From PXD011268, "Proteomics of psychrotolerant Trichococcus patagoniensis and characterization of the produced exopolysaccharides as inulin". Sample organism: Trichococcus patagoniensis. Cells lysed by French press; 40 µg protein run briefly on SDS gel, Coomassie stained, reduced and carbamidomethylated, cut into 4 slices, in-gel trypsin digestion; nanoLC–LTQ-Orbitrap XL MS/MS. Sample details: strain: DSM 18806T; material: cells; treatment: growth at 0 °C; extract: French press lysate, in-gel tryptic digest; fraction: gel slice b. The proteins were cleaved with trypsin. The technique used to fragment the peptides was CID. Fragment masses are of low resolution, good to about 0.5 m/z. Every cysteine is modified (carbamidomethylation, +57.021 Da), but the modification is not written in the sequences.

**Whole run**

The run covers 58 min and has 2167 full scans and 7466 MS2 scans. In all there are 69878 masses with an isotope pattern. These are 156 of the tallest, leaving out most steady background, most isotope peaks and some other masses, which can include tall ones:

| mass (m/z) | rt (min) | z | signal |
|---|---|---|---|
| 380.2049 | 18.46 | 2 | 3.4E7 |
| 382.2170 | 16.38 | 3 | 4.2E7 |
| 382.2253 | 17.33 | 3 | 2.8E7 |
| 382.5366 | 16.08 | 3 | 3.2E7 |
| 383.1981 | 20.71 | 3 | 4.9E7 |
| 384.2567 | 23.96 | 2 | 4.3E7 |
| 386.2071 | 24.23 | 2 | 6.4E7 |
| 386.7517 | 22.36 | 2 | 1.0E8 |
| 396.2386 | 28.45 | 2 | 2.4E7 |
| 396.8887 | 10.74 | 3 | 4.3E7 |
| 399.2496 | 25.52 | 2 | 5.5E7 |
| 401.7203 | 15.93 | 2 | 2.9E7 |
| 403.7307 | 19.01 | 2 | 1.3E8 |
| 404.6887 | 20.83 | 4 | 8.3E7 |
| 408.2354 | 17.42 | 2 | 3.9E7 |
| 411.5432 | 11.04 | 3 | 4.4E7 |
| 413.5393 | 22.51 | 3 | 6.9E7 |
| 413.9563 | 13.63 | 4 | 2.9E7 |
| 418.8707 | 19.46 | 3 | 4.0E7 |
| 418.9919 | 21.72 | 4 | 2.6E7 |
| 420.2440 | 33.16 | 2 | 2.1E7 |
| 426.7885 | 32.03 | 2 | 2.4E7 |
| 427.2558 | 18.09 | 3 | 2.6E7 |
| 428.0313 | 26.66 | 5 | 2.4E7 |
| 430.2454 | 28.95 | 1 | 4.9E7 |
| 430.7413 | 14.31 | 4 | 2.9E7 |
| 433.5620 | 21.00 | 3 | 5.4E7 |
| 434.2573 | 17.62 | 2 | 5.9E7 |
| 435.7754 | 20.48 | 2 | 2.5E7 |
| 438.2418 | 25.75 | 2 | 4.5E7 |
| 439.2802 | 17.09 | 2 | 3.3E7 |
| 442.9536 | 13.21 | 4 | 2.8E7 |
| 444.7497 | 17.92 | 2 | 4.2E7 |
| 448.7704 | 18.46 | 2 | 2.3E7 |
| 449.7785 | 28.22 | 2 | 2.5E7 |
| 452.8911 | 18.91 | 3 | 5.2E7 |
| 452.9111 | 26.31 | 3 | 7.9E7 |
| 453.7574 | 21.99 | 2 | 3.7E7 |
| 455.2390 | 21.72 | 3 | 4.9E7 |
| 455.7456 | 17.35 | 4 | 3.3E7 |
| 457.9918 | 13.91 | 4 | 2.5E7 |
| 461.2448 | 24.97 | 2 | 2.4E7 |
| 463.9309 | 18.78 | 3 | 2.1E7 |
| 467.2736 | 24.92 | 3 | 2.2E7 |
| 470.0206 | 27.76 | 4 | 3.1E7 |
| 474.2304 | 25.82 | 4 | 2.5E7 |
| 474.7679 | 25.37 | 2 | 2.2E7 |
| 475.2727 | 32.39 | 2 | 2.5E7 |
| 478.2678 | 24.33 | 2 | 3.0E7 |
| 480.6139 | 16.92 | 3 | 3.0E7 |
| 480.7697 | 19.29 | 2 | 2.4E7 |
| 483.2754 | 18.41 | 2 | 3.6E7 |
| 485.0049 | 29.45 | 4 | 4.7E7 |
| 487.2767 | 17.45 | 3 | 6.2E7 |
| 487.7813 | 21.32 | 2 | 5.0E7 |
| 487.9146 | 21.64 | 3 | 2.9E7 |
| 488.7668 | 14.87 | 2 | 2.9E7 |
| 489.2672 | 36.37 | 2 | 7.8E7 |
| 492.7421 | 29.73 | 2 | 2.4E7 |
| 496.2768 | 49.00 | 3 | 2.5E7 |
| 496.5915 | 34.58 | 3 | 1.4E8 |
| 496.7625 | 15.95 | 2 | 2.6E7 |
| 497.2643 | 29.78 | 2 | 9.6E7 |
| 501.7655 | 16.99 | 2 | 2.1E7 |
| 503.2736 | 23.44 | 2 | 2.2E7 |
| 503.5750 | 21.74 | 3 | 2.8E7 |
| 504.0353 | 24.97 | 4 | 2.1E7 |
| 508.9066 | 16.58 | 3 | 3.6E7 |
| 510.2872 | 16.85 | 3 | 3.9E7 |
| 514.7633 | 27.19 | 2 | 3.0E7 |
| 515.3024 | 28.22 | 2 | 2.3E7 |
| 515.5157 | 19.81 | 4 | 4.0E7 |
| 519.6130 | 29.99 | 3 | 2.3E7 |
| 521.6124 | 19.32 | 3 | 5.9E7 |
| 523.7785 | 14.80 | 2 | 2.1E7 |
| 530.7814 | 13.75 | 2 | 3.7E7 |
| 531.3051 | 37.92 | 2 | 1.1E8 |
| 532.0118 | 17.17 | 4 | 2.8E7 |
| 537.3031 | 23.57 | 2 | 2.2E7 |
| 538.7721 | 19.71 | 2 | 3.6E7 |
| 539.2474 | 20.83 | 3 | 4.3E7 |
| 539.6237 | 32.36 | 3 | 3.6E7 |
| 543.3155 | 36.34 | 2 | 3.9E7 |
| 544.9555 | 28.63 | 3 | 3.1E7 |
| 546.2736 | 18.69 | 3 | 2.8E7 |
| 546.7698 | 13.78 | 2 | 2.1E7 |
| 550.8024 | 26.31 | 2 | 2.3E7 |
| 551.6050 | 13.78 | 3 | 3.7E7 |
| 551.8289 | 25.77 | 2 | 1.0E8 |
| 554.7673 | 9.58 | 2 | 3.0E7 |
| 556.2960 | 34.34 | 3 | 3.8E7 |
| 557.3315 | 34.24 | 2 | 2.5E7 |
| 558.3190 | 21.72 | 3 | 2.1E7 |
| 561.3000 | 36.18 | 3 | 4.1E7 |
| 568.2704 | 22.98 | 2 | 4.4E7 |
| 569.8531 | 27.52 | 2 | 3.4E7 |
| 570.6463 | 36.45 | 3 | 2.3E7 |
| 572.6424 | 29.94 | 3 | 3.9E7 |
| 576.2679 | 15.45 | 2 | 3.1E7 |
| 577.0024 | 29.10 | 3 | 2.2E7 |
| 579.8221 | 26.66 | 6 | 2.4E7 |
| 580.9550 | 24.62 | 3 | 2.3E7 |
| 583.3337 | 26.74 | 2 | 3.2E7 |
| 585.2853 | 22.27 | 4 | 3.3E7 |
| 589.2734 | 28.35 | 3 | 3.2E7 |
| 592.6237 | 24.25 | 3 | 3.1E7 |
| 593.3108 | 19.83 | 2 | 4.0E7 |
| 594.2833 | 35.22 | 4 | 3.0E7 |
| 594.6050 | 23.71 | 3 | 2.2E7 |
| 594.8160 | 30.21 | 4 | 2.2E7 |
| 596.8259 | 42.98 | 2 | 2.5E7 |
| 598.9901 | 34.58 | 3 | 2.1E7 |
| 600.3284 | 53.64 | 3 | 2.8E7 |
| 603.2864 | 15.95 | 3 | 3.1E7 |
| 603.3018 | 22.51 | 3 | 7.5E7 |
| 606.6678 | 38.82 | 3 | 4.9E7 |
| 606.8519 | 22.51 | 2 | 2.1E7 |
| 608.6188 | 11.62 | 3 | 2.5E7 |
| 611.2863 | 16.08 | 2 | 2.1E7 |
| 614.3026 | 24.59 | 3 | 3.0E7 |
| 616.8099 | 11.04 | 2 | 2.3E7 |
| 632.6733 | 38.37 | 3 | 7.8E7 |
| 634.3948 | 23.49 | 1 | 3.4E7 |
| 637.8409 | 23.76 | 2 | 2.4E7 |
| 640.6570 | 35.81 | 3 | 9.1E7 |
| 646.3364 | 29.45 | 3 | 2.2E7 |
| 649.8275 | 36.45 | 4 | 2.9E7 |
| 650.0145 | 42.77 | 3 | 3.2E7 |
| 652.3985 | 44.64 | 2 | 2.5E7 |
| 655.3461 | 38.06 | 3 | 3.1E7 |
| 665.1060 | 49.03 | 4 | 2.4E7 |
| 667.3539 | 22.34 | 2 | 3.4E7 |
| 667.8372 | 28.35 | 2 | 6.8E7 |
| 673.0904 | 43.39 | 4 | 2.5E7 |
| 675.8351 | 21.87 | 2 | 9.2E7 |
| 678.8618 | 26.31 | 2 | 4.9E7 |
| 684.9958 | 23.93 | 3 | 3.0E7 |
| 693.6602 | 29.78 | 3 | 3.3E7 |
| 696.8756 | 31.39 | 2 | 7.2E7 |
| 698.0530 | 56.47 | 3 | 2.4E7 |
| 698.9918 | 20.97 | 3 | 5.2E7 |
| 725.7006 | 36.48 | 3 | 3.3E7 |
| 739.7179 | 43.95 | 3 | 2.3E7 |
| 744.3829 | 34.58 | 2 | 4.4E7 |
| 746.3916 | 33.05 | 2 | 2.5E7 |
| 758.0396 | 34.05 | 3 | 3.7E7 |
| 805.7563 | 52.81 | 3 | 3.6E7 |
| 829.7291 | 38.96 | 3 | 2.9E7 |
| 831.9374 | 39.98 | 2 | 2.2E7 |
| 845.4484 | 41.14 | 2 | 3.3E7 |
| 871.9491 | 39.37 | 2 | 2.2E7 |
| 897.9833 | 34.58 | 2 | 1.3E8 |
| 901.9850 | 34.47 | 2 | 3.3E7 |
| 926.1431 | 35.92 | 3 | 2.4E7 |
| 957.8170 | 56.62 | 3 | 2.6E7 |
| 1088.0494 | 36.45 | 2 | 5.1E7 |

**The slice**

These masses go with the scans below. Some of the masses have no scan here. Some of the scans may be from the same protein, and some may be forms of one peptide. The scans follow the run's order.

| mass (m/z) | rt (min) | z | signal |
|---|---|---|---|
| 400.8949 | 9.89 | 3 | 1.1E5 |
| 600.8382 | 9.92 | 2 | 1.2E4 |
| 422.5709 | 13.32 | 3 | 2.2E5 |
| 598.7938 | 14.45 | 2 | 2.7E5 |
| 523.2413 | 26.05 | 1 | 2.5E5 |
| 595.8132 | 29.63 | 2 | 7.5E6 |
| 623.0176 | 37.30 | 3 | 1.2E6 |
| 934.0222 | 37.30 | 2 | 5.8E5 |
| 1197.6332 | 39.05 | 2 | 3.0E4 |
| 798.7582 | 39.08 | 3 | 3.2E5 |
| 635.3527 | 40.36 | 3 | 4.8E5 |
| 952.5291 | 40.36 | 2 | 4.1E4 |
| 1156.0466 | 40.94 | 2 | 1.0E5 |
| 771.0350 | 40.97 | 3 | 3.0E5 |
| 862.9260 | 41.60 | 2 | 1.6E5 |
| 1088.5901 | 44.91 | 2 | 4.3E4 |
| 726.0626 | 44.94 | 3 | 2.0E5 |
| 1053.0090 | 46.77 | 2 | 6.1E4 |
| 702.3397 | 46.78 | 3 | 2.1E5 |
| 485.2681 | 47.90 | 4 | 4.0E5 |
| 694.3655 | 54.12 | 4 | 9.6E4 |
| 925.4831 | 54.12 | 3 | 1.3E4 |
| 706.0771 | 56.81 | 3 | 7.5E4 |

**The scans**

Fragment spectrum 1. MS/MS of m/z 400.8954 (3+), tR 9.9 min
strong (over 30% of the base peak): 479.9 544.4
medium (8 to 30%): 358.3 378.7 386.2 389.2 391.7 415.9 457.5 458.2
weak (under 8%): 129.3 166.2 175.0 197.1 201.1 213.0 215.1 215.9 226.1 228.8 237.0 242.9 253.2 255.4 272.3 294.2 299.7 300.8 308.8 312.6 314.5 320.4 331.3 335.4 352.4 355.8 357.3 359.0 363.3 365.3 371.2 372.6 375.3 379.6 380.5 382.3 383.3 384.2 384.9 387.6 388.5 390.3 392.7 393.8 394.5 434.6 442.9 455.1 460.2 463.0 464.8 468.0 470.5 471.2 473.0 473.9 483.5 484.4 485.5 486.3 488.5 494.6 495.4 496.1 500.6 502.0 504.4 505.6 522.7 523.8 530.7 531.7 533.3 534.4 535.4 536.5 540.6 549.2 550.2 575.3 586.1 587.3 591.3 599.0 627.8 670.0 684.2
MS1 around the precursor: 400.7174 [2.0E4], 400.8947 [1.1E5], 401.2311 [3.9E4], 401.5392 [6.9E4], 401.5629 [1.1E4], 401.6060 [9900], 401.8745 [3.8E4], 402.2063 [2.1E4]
Peaks accounted for: 175.0 -> y1+ +R, 331.3 -> y2+ +R, 460.2 -> y3+ +E, 358.3 -> y6++ +AAL, 415.9 -> y7++ +D, 479.9 -> y8++ +K, 544.4 -> y9++ +E, 486.3 -> b4+, 458.2 -> a4+
Candidate: IEKDAALERR [0.99]
Source protein: ATP-dependent Clp protease ATP-binding subunit ClpE (C8U37_10190, A0A2T5IR01)

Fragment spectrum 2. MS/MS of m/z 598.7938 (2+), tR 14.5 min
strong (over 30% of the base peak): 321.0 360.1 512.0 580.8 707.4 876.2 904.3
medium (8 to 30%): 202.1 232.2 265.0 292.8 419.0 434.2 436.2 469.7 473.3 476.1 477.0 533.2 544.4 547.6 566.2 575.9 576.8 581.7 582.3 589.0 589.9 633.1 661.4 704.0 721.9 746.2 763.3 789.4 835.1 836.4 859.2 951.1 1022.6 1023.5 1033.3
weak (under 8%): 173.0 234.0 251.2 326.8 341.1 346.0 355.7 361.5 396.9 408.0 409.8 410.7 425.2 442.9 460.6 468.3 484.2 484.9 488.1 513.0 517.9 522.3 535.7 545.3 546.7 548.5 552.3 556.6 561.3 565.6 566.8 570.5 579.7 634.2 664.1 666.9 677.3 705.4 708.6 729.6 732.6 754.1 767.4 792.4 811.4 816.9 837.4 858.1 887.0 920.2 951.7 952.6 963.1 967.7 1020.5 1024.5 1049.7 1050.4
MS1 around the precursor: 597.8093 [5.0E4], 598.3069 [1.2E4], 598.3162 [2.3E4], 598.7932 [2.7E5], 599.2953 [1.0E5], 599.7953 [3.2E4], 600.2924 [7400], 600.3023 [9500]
Peaks accounted for: 234.0 -> y2+ +SK, 321.0 -> y3+ +S, 434.2 -> y4+ +I, 533.2 -> y5+ +V, 661.4 -> y6+ +Q, 789.4 -> y7+ +Q, 904.3 -> y8+ +D, 408.0 -> b3+ +YED, 664.1 -> b5+ +QQ, 763.3 -> b6+ +V, 876.2 -> b7+ +I, 1050.4 -> b9+ +SS, 746.2 -> b6-NH3+, 859.2 -> b7-NH3+, 265.0 -> a2+, 1033.3 -> y9+ or b9-NH3+
Candidate: YEDQQVISSK [0.99]
Source protein: Putative competence-damage inducible protein (cinA, A0A2T5ILK9)

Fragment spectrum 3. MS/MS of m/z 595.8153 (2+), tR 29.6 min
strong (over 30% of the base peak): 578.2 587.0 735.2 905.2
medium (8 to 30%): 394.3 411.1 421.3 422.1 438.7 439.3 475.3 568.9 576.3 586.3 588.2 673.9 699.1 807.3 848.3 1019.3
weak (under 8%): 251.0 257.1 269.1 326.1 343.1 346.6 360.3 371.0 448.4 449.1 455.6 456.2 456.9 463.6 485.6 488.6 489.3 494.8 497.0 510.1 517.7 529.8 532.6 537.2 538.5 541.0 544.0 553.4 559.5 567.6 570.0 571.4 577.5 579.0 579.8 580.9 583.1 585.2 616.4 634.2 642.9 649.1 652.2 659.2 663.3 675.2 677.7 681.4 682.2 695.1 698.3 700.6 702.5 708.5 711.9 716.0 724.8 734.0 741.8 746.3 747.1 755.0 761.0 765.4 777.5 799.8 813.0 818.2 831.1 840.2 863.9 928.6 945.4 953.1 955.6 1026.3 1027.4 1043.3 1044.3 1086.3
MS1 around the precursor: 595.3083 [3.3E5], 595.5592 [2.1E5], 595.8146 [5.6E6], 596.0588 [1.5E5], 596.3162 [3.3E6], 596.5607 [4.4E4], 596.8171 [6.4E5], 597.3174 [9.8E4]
Peaks accounted for: 475.3 -> y4+, 735.2 -> y6+ +FI, 848.3 -> y7+ +L, 905.2 -> y8+ +G, 1019.3 -> y9+ +N, 456.2 -> b5+, 945.4 -> b9+, 1044.3 -> b10+ +V, 585.2 -> b6-H2O+, 699.1 -> b7-NH3+, 1027.4 -> b10-NH3+, 587.0 -> precursor-H2O++
Candidate: NGNGLFIDNVK [0.99]
Source protein: Glycine--tRNA ligase beta subunit (glyS, A0A2T5IKB5)

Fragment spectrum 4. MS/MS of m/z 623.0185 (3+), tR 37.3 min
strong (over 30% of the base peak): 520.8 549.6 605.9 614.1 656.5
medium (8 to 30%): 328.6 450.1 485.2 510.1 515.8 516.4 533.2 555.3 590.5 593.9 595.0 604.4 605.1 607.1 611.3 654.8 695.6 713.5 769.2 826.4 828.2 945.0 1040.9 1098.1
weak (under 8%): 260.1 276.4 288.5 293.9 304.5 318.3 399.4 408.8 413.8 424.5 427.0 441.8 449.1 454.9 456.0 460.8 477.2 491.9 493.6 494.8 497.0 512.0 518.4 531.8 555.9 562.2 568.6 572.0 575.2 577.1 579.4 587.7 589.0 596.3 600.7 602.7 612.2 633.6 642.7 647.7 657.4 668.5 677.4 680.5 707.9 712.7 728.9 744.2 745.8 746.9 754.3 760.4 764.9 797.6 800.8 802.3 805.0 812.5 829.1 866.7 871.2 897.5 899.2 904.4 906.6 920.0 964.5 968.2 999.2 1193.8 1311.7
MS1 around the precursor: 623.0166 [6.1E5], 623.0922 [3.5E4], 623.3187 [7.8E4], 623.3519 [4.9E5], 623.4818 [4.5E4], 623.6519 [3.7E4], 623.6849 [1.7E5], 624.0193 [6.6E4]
Peaks accounted for: 555.3 -> y5+, 328.6 -> y6++ +T, 769.2 -> y7+ +I, 826.4 -> y8+ +G, 897.5 -> y9+ +A, 449.1 -> y9++, 828.2 -> b7+, 899.2 -> b8+ +A, 450.1 -> b8++, 549.6 -> b11++ +AAG, 605.9 -> b12++ +I, 656.5 -> b13++ or y6+, 829.1 -> b7+ isotope
Candidate: QLTDEQLAAAGITPGLIR [0.99]
Source protein: O-acetylhomoserine (Thiol)-lyase (C8U37_101176, A0A2T5IR78)

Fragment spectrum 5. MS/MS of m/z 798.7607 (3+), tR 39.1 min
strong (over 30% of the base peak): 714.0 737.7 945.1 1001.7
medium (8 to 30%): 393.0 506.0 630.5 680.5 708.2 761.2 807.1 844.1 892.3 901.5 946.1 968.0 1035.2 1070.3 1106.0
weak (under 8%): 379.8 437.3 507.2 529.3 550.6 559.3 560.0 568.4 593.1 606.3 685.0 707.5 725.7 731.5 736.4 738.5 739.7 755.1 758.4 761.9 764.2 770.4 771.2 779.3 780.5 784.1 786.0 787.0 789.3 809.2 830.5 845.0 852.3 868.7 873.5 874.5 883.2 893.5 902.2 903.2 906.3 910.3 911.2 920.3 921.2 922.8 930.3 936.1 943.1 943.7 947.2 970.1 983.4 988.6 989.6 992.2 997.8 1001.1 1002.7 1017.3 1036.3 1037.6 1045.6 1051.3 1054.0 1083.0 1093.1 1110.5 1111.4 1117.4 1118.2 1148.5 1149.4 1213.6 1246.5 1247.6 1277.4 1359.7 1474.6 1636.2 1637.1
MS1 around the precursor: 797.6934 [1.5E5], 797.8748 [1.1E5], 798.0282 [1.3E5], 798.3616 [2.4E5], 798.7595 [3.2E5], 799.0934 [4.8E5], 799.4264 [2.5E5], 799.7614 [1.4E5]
Peaks accounted for: 529.3 -> y4+, 1117.4 -> y9+, 1246.5 -> y10+ +E, 680.5 -> y11++ +L, 1474.6 -> y12+ +D, 737.7 -> y12++, 844.1 -> y14++ +VL, 901.5 -> y15++ +D, 945.1 -> y16++ +S, 1001.7 -> y17++ +L, 1070.3 -> y18++ +H, 714.0 -> y18+++, 1106.0 -> y19++ +A, 393.0 -> b4+, 506.0 -> b5+ +L, 593.1 -> b6+ +S, 708.2 -> b7+ +D, 807.1 -> b8+ +V, 920.3 -> b9+ +L, 1035.2 -> b10+ +D, 1148.5 -> b11+ +L, 1277.4 -> b12+ +E, 1054.0 -> b19++, 1110.5 -> b20++ +L, 761.2 -> b14++ or y20+++, 892.3 -> a9+ or y15-H2O++, 1036.3 -> b10+ isotope, 1118.2 -> y9+ isotope, 1149.4 -> b11+ isotope, 1247.6 -> y10+ isotope
Candidate: IAAHLSDVLDLEEDDKTQLLR [0.99]
Source protein: Glycine--tRNA ligase beta subunit (glyS, A0A2T5IKB5)

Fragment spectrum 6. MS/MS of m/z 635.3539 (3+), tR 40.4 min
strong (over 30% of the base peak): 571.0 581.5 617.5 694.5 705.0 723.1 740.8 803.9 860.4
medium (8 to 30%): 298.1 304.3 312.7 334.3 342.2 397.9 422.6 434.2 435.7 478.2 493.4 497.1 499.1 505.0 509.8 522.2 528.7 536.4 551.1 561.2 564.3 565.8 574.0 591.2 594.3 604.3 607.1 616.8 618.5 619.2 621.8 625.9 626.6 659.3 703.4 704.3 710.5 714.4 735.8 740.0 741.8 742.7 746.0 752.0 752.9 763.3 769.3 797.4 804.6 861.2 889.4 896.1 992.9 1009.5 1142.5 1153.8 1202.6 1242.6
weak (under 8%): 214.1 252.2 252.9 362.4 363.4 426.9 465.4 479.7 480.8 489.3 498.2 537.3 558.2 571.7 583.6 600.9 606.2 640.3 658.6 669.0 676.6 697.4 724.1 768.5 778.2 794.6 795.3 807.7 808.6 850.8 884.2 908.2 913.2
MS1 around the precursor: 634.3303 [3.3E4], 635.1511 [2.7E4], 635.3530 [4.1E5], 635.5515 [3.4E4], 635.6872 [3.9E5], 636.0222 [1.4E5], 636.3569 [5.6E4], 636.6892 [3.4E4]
Peaks accounted for: 478.2 -> y4+, 591.2 -> y5+ +L, 704.3 -> y13++, 740.0 -> y14++ +A, 803.9 -> y15++ +Q, 536.4 -> y15+++, 860.4 -> y16++ +L, 896.1 -> y17++ +A, 298.1 -> b3+ +IAL, 497.1 -> b5+ +QA, 522.2 -> b10++, 1242.6 -> b12+ +KA, 621.8 -> b12++, 714.4 -> b14++ +AL, 594.3 -> b6-H2O+
Candidate: IALQADGTWSKAALGFVR [0.99]
Source protein: Glycine--tRNA ligase beta subunit (glyS, A0A2T5IKB5)

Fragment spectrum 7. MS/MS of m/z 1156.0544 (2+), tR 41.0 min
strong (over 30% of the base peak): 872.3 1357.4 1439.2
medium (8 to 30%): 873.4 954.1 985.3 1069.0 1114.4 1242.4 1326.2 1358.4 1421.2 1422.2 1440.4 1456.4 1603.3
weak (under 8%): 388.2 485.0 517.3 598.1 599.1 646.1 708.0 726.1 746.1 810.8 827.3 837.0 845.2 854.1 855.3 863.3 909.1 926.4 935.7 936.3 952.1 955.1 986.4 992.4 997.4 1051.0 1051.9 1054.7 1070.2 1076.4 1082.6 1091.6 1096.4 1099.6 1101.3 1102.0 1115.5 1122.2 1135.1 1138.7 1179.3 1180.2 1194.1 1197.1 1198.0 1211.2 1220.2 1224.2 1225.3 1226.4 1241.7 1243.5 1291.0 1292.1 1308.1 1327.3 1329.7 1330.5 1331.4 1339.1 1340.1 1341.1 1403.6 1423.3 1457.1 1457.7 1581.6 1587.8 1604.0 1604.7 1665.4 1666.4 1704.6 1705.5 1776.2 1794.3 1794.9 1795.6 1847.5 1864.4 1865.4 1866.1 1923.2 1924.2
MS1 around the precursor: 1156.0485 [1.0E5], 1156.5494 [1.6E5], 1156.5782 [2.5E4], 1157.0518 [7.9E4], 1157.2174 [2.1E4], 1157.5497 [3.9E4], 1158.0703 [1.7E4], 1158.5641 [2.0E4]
Peaks accounted for: 388.2 -> y3+ +IQK, 646.1 -> y5+ +EE, 872.3 -> y7+ +PE, 985.3 -> y8+ +L, 1114.4 -> y9+ +E, 1242.4 -> y10+ +Q, 1357.4 -> y11+ +D, 1456.4 -> y12+ +V, 1704.6 -> y14+ +TF, 997.4 -> y16++ +EC, 708.0 -> b6+, 954.1 -> b8+ +FV, 1069.0 -> b9+ +D, 1197.1 -> b10+ +Q, 1326.2 -> b11+ +E, 1439.2 -> b12+ +L, 1665.4 -> b14+ +PE, 854.1 -> y7-H2O+, 1225.3 -> y10-NH3+, 837.0 -> b7-H2O+, 936.3 -> b8-H2O+, 1179.3 -> b10-H2O+, 1180.2 -> b10-NH3+, 1421.2 -> b12-H2O+, 926.4 -> a8+, 873.4 -> y7+ isotope, 955.1 -> b8+ isotope, 986.4 -> y8+ isotope, 1070.2 -> b9+ isotope, 1115.5 -> y9+ isotope, 1198.0 -> b10+ isotope, 1226.4 -> y10-NH3+ isotope, 1243.5 -> y10+ isotope, 1327.3 -> b11+ isotope, 1358.4 -> y11+ isotope, 1422.2 -> b12-H2O+ isotope, 1440.4 -> b12+ isotope, 1666.4 -> b14+ isotope, 1705.5 -> y14+ isotope
Candidate: FGIECTFVDQELPEEEIQK [0.99]
Source protein: O-acetylhomoserine (Thiol)-lyase (C8U37_101176, A0A2T5IR78)

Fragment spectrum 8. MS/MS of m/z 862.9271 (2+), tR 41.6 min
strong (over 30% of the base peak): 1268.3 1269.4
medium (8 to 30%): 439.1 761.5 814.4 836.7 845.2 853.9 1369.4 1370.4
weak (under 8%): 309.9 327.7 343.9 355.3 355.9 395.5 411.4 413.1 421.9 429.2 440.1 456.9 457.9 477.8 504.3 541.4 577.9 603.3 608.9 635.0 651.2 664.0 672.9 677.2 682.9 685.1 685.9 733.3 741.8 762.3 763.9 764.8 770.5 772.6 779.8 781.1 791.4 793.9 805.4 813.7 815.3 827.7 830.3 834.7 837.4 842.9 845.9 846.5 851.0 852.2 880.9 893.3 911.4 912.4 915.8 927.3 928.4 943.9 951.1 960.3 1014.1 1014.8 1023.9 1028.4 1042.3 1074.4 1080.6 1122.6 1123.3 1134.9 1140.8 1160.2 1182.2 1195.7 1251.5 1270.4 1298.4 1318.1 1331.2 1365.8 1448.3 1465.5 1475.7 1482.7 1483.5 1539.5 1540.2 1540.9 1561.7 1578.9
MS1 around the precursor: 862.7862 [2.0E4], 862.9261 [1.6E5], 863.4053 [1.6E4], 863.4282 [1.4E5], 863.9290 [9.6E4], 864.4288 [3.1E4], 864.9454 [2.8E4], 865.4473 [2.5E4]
Peaks accounted for: 651.2 -> y5+, 814.4 -> y6+ +Y, 927.3 -> y7+ +I, 1042.3 -> y8+ +D, 1268.3 -> y10+ +PE, 1369.4 -> y11+ +T, 1482.7 -> y12+ +L, 1539.5 -> y13+ +G, 911.4 -> b9+, 1074.4 -> b10+ +Y, 1251.5 -> y10-NH3+, 761.5 -> y13-H2O++, 439.1 -> b5-H2O+, 893.3 -> b9-H2O+, 1561.7 -> b14-NH3+, 429.2 -> a5+, 853.9 -> precursor-H2O++, 815.3 -> y6+ isotope, 912.4 -> b9+ isotope, 1269.4 -> y10+ isotope, 1370.4 -> y11+ isotope
Candidate: GQGLTPEDIYFDELK [0.99]
Source protein: Glycine--tRNA ligase beta subunit (glyS, A0A2T5IKB5)

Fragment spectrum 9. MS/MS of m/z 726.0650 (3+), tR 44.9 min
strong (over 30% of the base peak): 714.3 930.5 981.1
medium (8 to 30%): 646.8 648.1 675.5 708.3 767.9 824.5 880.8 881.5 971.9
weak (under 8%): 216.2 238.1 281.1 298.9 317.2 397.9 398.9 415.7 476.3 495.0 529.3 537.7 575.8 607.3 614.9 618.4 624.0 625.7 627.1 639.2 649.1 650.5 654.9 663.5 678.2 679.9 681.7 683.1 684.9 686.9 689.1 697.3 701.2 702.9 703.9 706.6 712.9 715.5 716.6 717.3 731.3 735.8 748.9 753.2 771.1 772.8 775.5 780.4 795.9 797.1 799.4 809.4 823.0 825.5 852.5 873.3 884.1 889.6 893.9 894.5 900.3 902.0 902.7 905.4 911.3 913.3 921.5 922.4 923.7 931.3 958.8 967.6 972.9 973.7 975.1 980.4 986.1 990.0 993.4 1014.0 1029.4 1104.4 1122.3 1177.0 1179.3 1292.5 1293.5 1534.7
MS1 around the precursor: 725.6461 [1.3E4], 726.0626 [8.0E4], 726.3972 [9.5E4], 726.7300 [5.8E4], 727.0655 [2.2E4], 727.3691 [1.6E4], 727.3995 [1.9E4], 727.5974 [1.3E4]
Peaks accounted for: 646.8 -> y11++, 767.9 -> y13++ +EI, 824.5 -> y14++ +L, 880.8 -> y15++ +L, 930.5 -> y16++ +V, 981.1 -> y17++ +T, 529.3 -> b5+, 771.1 -> b14++, 971.9 -> y17-H2O++, 648.1 -> b12-H2O++
Candidate: SQTVLLEIGLEEMPAKYVR [0.99]
Source protein: Glycine--tRNA ligase beta subunit (glyS, A0A2T5IKB5)

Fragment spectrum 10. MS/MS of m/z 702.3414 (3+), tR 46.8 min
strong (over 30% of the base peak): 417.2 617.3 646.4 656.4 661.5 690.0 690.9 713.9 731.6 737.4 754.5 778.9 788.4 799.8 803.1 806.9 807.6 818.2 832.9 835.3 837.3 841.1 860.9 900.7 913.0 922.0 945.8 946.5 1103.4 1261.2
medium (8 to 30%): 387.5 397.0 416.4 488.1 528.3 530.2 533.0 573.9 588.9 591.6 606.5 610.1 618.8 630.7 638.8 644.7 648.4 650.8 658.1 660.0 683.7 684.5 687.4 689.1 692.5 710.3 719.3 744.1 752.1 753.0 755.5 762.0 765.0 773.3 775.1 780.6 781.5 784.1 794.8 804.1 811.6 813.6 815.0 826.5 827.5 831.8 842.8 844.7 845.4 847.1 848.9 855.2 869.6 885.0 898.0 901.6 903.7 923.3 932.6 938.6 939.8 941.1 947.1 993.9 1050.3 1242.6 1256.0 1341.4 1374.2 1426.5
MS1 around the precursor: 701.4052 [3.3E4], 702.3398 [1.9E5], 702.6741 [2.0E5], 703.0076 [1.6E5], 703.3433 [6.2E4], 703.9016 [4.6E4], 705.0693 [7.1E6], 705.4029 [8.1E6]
Peaks accounted for: 417.2 -> y3+ +QNR, 530.2 -> y4+ +I, 617.3 -> y5+ +S, 731.6 -> y6+ +N, 646.4 -> y11++, 835.3 -> y14++ +ETF, 922.0 -> y16++ +SS, 788.4 -> b14++
Candidate: YVSSETFANDFINSIQNR [0.99]
Source protein: Chromosomal replication initiator protein DnaA (dnaA, A0A2T5IIL0)

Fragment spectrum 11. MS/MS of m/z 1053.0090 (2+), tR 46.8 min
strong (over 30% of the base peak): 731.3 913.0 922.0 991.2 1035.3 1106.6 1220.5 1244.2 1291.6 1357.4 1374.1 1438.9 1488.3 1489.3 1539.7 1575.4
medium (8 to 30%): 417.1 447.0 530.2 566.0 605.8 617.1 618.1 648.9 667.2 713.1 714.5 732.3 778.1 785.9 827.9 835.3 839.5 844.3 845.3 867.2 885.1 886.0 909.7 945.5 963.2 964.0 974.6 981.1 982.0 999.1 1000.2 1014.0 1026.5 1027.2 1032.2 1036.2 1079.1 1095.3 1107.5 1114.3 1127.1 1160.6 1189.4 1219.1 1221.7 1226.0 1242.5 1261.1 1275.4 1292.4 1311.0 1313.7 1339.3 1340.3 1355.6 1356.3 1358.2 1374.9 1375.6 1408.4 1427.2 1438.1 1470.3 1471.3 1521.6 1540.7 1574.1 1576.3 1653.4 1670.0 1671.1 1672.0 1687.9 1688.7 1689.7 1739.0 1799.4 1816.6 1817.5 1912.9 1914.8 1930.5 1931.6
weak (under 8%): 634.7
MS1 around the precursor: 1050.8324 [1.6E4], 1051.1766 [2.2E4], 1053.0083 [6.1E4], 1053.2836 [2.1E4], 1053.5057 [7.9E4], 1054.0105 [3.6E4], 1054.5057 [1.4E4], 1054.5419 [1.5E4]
Same neutral mass as scan 10, in a different charge state and at about the same time. Shared peaks include that scan's y3+, y4+, y5+, y6+ and y16++.
Peaks accounted for: 417.1 -> y3+ +QNR, 530.2 -> y4+ +I, 617.1 -> y5+ +S, 731.3 -> y6+ +N, 844.3 -> y7+ +I, 991.2 -> y8+ +F, 1106.6 -> y9+ +D, 1220.5 -> y10+ +N, 1291.6 -> y11+ +A, 1539.7 -> y13+ +TF, 922.0 -> y16++ +SSE, 566.0 -> b5+, 667.2 -> b6+ +T, 885.1 -> b8+ +FA, 999.1 -> b9+ +N, 1114.3 -> b10+ +D, 1488.3 -> b13+ +FIN, 1575.4 -> b14+ +S, 1688.7 -> b15+ +I, 1816.6 -> b16+ +Q, 713.1 -> y6-H2O+, 1521.6 -> y13-H2O+, 913.0 -> y16-H2O++, 867.2 -> b8-H2O+, 1357.4 -> b12-NH3+, 732.3 -> y6+ isotope, 845.3 -> y7+ isotope, 886.0 -> b8+ isotope, 1000.2 -> b9+ isotope, 1107.5 -> y9+ isotope, 1292.4 -> y11+ isotope, 1358.2 -> b12-NH3+ isotope, 1489.3 -> b13+ isotope, 1540.7 -> y13+ isotope, 1576.3 -> b14+ isotope, 1689.7 -> b15+ isotope, 1817.5 -> b16+ isotope
Candidate: YVSSETFANDFINSIQNR [0.99]
Source protein: Chromosomal replication initiator protein DnaA (dnaA, A0A2T5IIL0)

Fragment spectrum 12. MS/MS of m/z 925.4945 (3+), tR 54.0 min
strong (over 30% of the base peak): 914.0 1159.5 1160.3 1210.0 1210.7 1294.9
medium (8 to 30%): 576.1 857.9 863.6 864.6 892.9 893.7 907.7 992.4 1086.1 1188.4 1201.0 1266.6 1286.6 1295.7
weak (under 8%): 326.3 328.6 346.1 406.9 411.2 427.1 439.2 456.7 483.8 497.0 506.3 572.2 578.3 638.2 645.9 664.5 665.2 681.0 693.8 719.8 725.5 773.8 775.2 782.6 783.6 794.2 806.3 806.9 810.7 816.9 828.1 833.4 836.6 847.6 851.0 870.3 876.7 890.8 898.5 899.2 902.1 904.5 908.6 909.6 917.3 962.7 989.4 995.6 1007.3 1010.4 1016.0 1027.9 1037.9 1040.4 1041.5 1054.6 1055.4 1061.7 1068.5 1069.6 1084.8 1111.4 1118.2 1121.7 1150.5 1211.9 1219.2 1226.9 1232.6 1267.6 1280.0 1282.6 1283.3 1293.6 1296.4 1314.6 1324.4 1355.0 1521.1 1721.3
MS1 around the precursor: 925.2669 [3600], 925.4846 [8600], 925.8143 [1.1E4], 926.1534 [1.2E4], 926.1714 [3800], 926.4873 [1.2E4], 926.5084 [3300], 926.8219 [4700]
Peaks accounted for: 783.6 -> y6+, 1068.5 -> y9+ +GVE, 851.0 -> y14++, 1159.5 -> y19++, 1210.0 -> y20++ +T, 1266.6 -> y21++ +L, 1294.9 -> y22++ +G, 1201.0 -> b21++, 857.9 -> y22-H2O+++, 439.2 -> b5-H2O+, 1286.6 -> y22-H2O++ or y22-NH3++, 1069.6 -> y9+ isotope
Candidate: GQGLTPEDIYFDELKGVEYVFVKK [0.90]
Source protein: Glycine--tRNA ligase beta subunit (glyS, A0A2T5IKB5)

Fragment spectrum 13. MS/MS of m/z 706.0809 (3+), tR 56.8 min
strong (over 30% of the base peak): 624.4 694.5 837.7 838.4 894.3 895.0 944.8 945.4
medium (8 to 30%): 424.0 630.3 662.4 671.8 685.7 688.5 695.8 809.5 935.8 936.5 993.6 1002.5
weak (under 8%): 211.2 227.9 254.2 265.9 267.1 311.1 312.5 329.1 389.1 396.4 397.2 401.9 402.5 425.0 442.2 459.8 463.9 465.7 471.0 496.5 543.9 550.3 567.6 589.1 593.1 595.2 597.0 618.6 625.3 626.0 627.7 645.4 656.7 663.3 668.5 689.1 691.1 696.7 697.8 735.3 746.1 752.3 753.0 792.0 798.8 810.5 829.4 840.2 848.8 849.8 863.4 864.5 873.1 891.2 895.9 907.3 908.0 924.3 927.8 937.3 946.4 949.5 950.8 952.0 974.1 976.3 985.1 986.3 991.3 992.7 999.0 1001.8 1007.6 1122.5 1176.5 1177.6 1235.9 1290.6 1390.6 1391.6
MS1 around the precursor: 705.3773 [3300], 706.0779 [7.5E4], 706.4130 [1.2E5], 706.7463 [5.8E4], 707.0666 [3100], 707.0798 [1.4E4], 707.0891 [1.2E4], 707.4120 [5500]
Peaks accounted for: 863.4 -> y7+, 589.1 -> y10++ +SIL, 645.4 -> y11++ +L, 695.8 -> y12++ +T, 838.4 -> y15++ +GNL, 895.0 -> y16++ +L, 945.4 -> y17++ +T, 630.3 -> y17+++, 1002.5 -> y18++ +N, 329.1 -> b3+ +LNT, 442.2 -> b4+ +L, 662.4 -> y18-H2O+++, 809.5 -> y14++ or b8-H2O+, 936.5 -> y17-NH3++ or y17-H2O++, 864.5 -> y7+ isotope
Candidate: LNTLGNLTLSILQFADVRK [0.99]
Source protein: Glycine--tRNA ligase beta subunit (glyS, A0A2T5IKB5)

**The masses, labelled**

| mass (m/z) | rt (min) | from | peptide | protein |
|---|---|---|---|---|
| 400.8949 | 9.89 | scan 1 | IEKDAALERR | ATP-dependent Clp protease ATP-binding subunit ClpE (A0A2T5IR01) |
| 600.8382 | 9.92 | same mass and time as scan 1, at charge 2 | IEKDAALERR | ATP-dependent Clp protease ATP-binding subunit ClpE (A0A2T5IR01) |
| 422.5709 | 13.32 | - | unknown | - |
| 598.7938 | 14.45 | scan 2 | YEDQQVISSK | cinA |
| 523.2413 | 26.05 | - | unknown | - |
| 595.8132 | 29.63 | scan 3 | NGNGLFIDNVK | glyS |
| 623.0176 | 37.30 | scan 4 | QLTDEQLAAAGITPGLIR | O-acetylhomoserine (Thiol)-lyase (A0A2T5IR78) |
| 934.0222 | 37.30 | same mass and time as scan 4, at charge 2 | QLTDEQLAAAGITPGLIR | O-acetylhomoserine (Thiol)-lyase (A0A2T5IR78) |
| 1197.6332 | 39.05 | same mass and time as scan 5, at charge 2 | IAAHLSDVLDLEEDDKTQLLR | glyS |
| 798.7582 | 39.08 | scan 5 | IAAHLSDVLDLEEDDKTQLLR | glyS |
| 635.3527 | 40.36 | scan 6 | IALQADGTWSKAALGFVR | glyS |
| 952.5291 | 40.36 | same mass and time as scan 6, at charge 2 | IALQADGTWSKAALGFVR | glyS |
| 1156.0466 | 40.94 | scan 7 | FGIECTFVDQELPEEEIQK | O-acetylhomoserine (Thiol)-lyase (A0A2T5IR78) |
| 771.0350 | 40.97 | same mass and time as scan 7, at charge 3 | FGIECTFVDQELPEEEIQK | O-acetylhomoserine (Thiol)-lyase (A0A2T5IR78) |
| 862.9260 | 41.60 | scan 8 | GQGLTPEDIYFDELK | glyS |
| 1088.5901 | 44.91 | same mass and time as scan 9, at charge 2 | SQTVLLEIGLEEMPAKYVR | glyS |
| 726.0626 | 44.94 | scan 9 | SQTVLLEIGLEEMPAKYVR | glyS |
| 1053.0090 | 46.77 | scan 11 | YVSSETFANDFINSIQNR | dnaA |
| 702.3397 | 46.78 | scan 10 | YVSSETFANDFINSIQNR | dnaA |
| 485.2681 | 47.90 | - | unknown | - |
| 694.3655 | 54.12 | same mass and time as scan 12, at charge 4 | GQGLTPEDIYFDELKGVEYVFVKK | glyS |
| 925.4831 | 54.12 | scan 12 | GQGLTPEDIYFDELKGVEYVFVKK | glyS |
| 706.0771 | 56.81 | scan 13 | LNTLGNLTLSILQFADVRK | glyS |

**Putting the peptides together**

- Scans 3, 5, 6, 8, 9, 12 and 13: 7 peptides of Glycine--tRNA ligase beta subunit (glyS, A0A2T5IKB5). These scans cover residues 2-20, 78-119, 302-312, 367-387 and 665-683 of its 687 residues.
- Scans 4 and 7: 2 peptides of O-acetylhomoserine (Thiol)-lyase (C8U37_101176, A0A2T5IR78). These scans cover residues 120-138 and 382-399 of its 430 residues.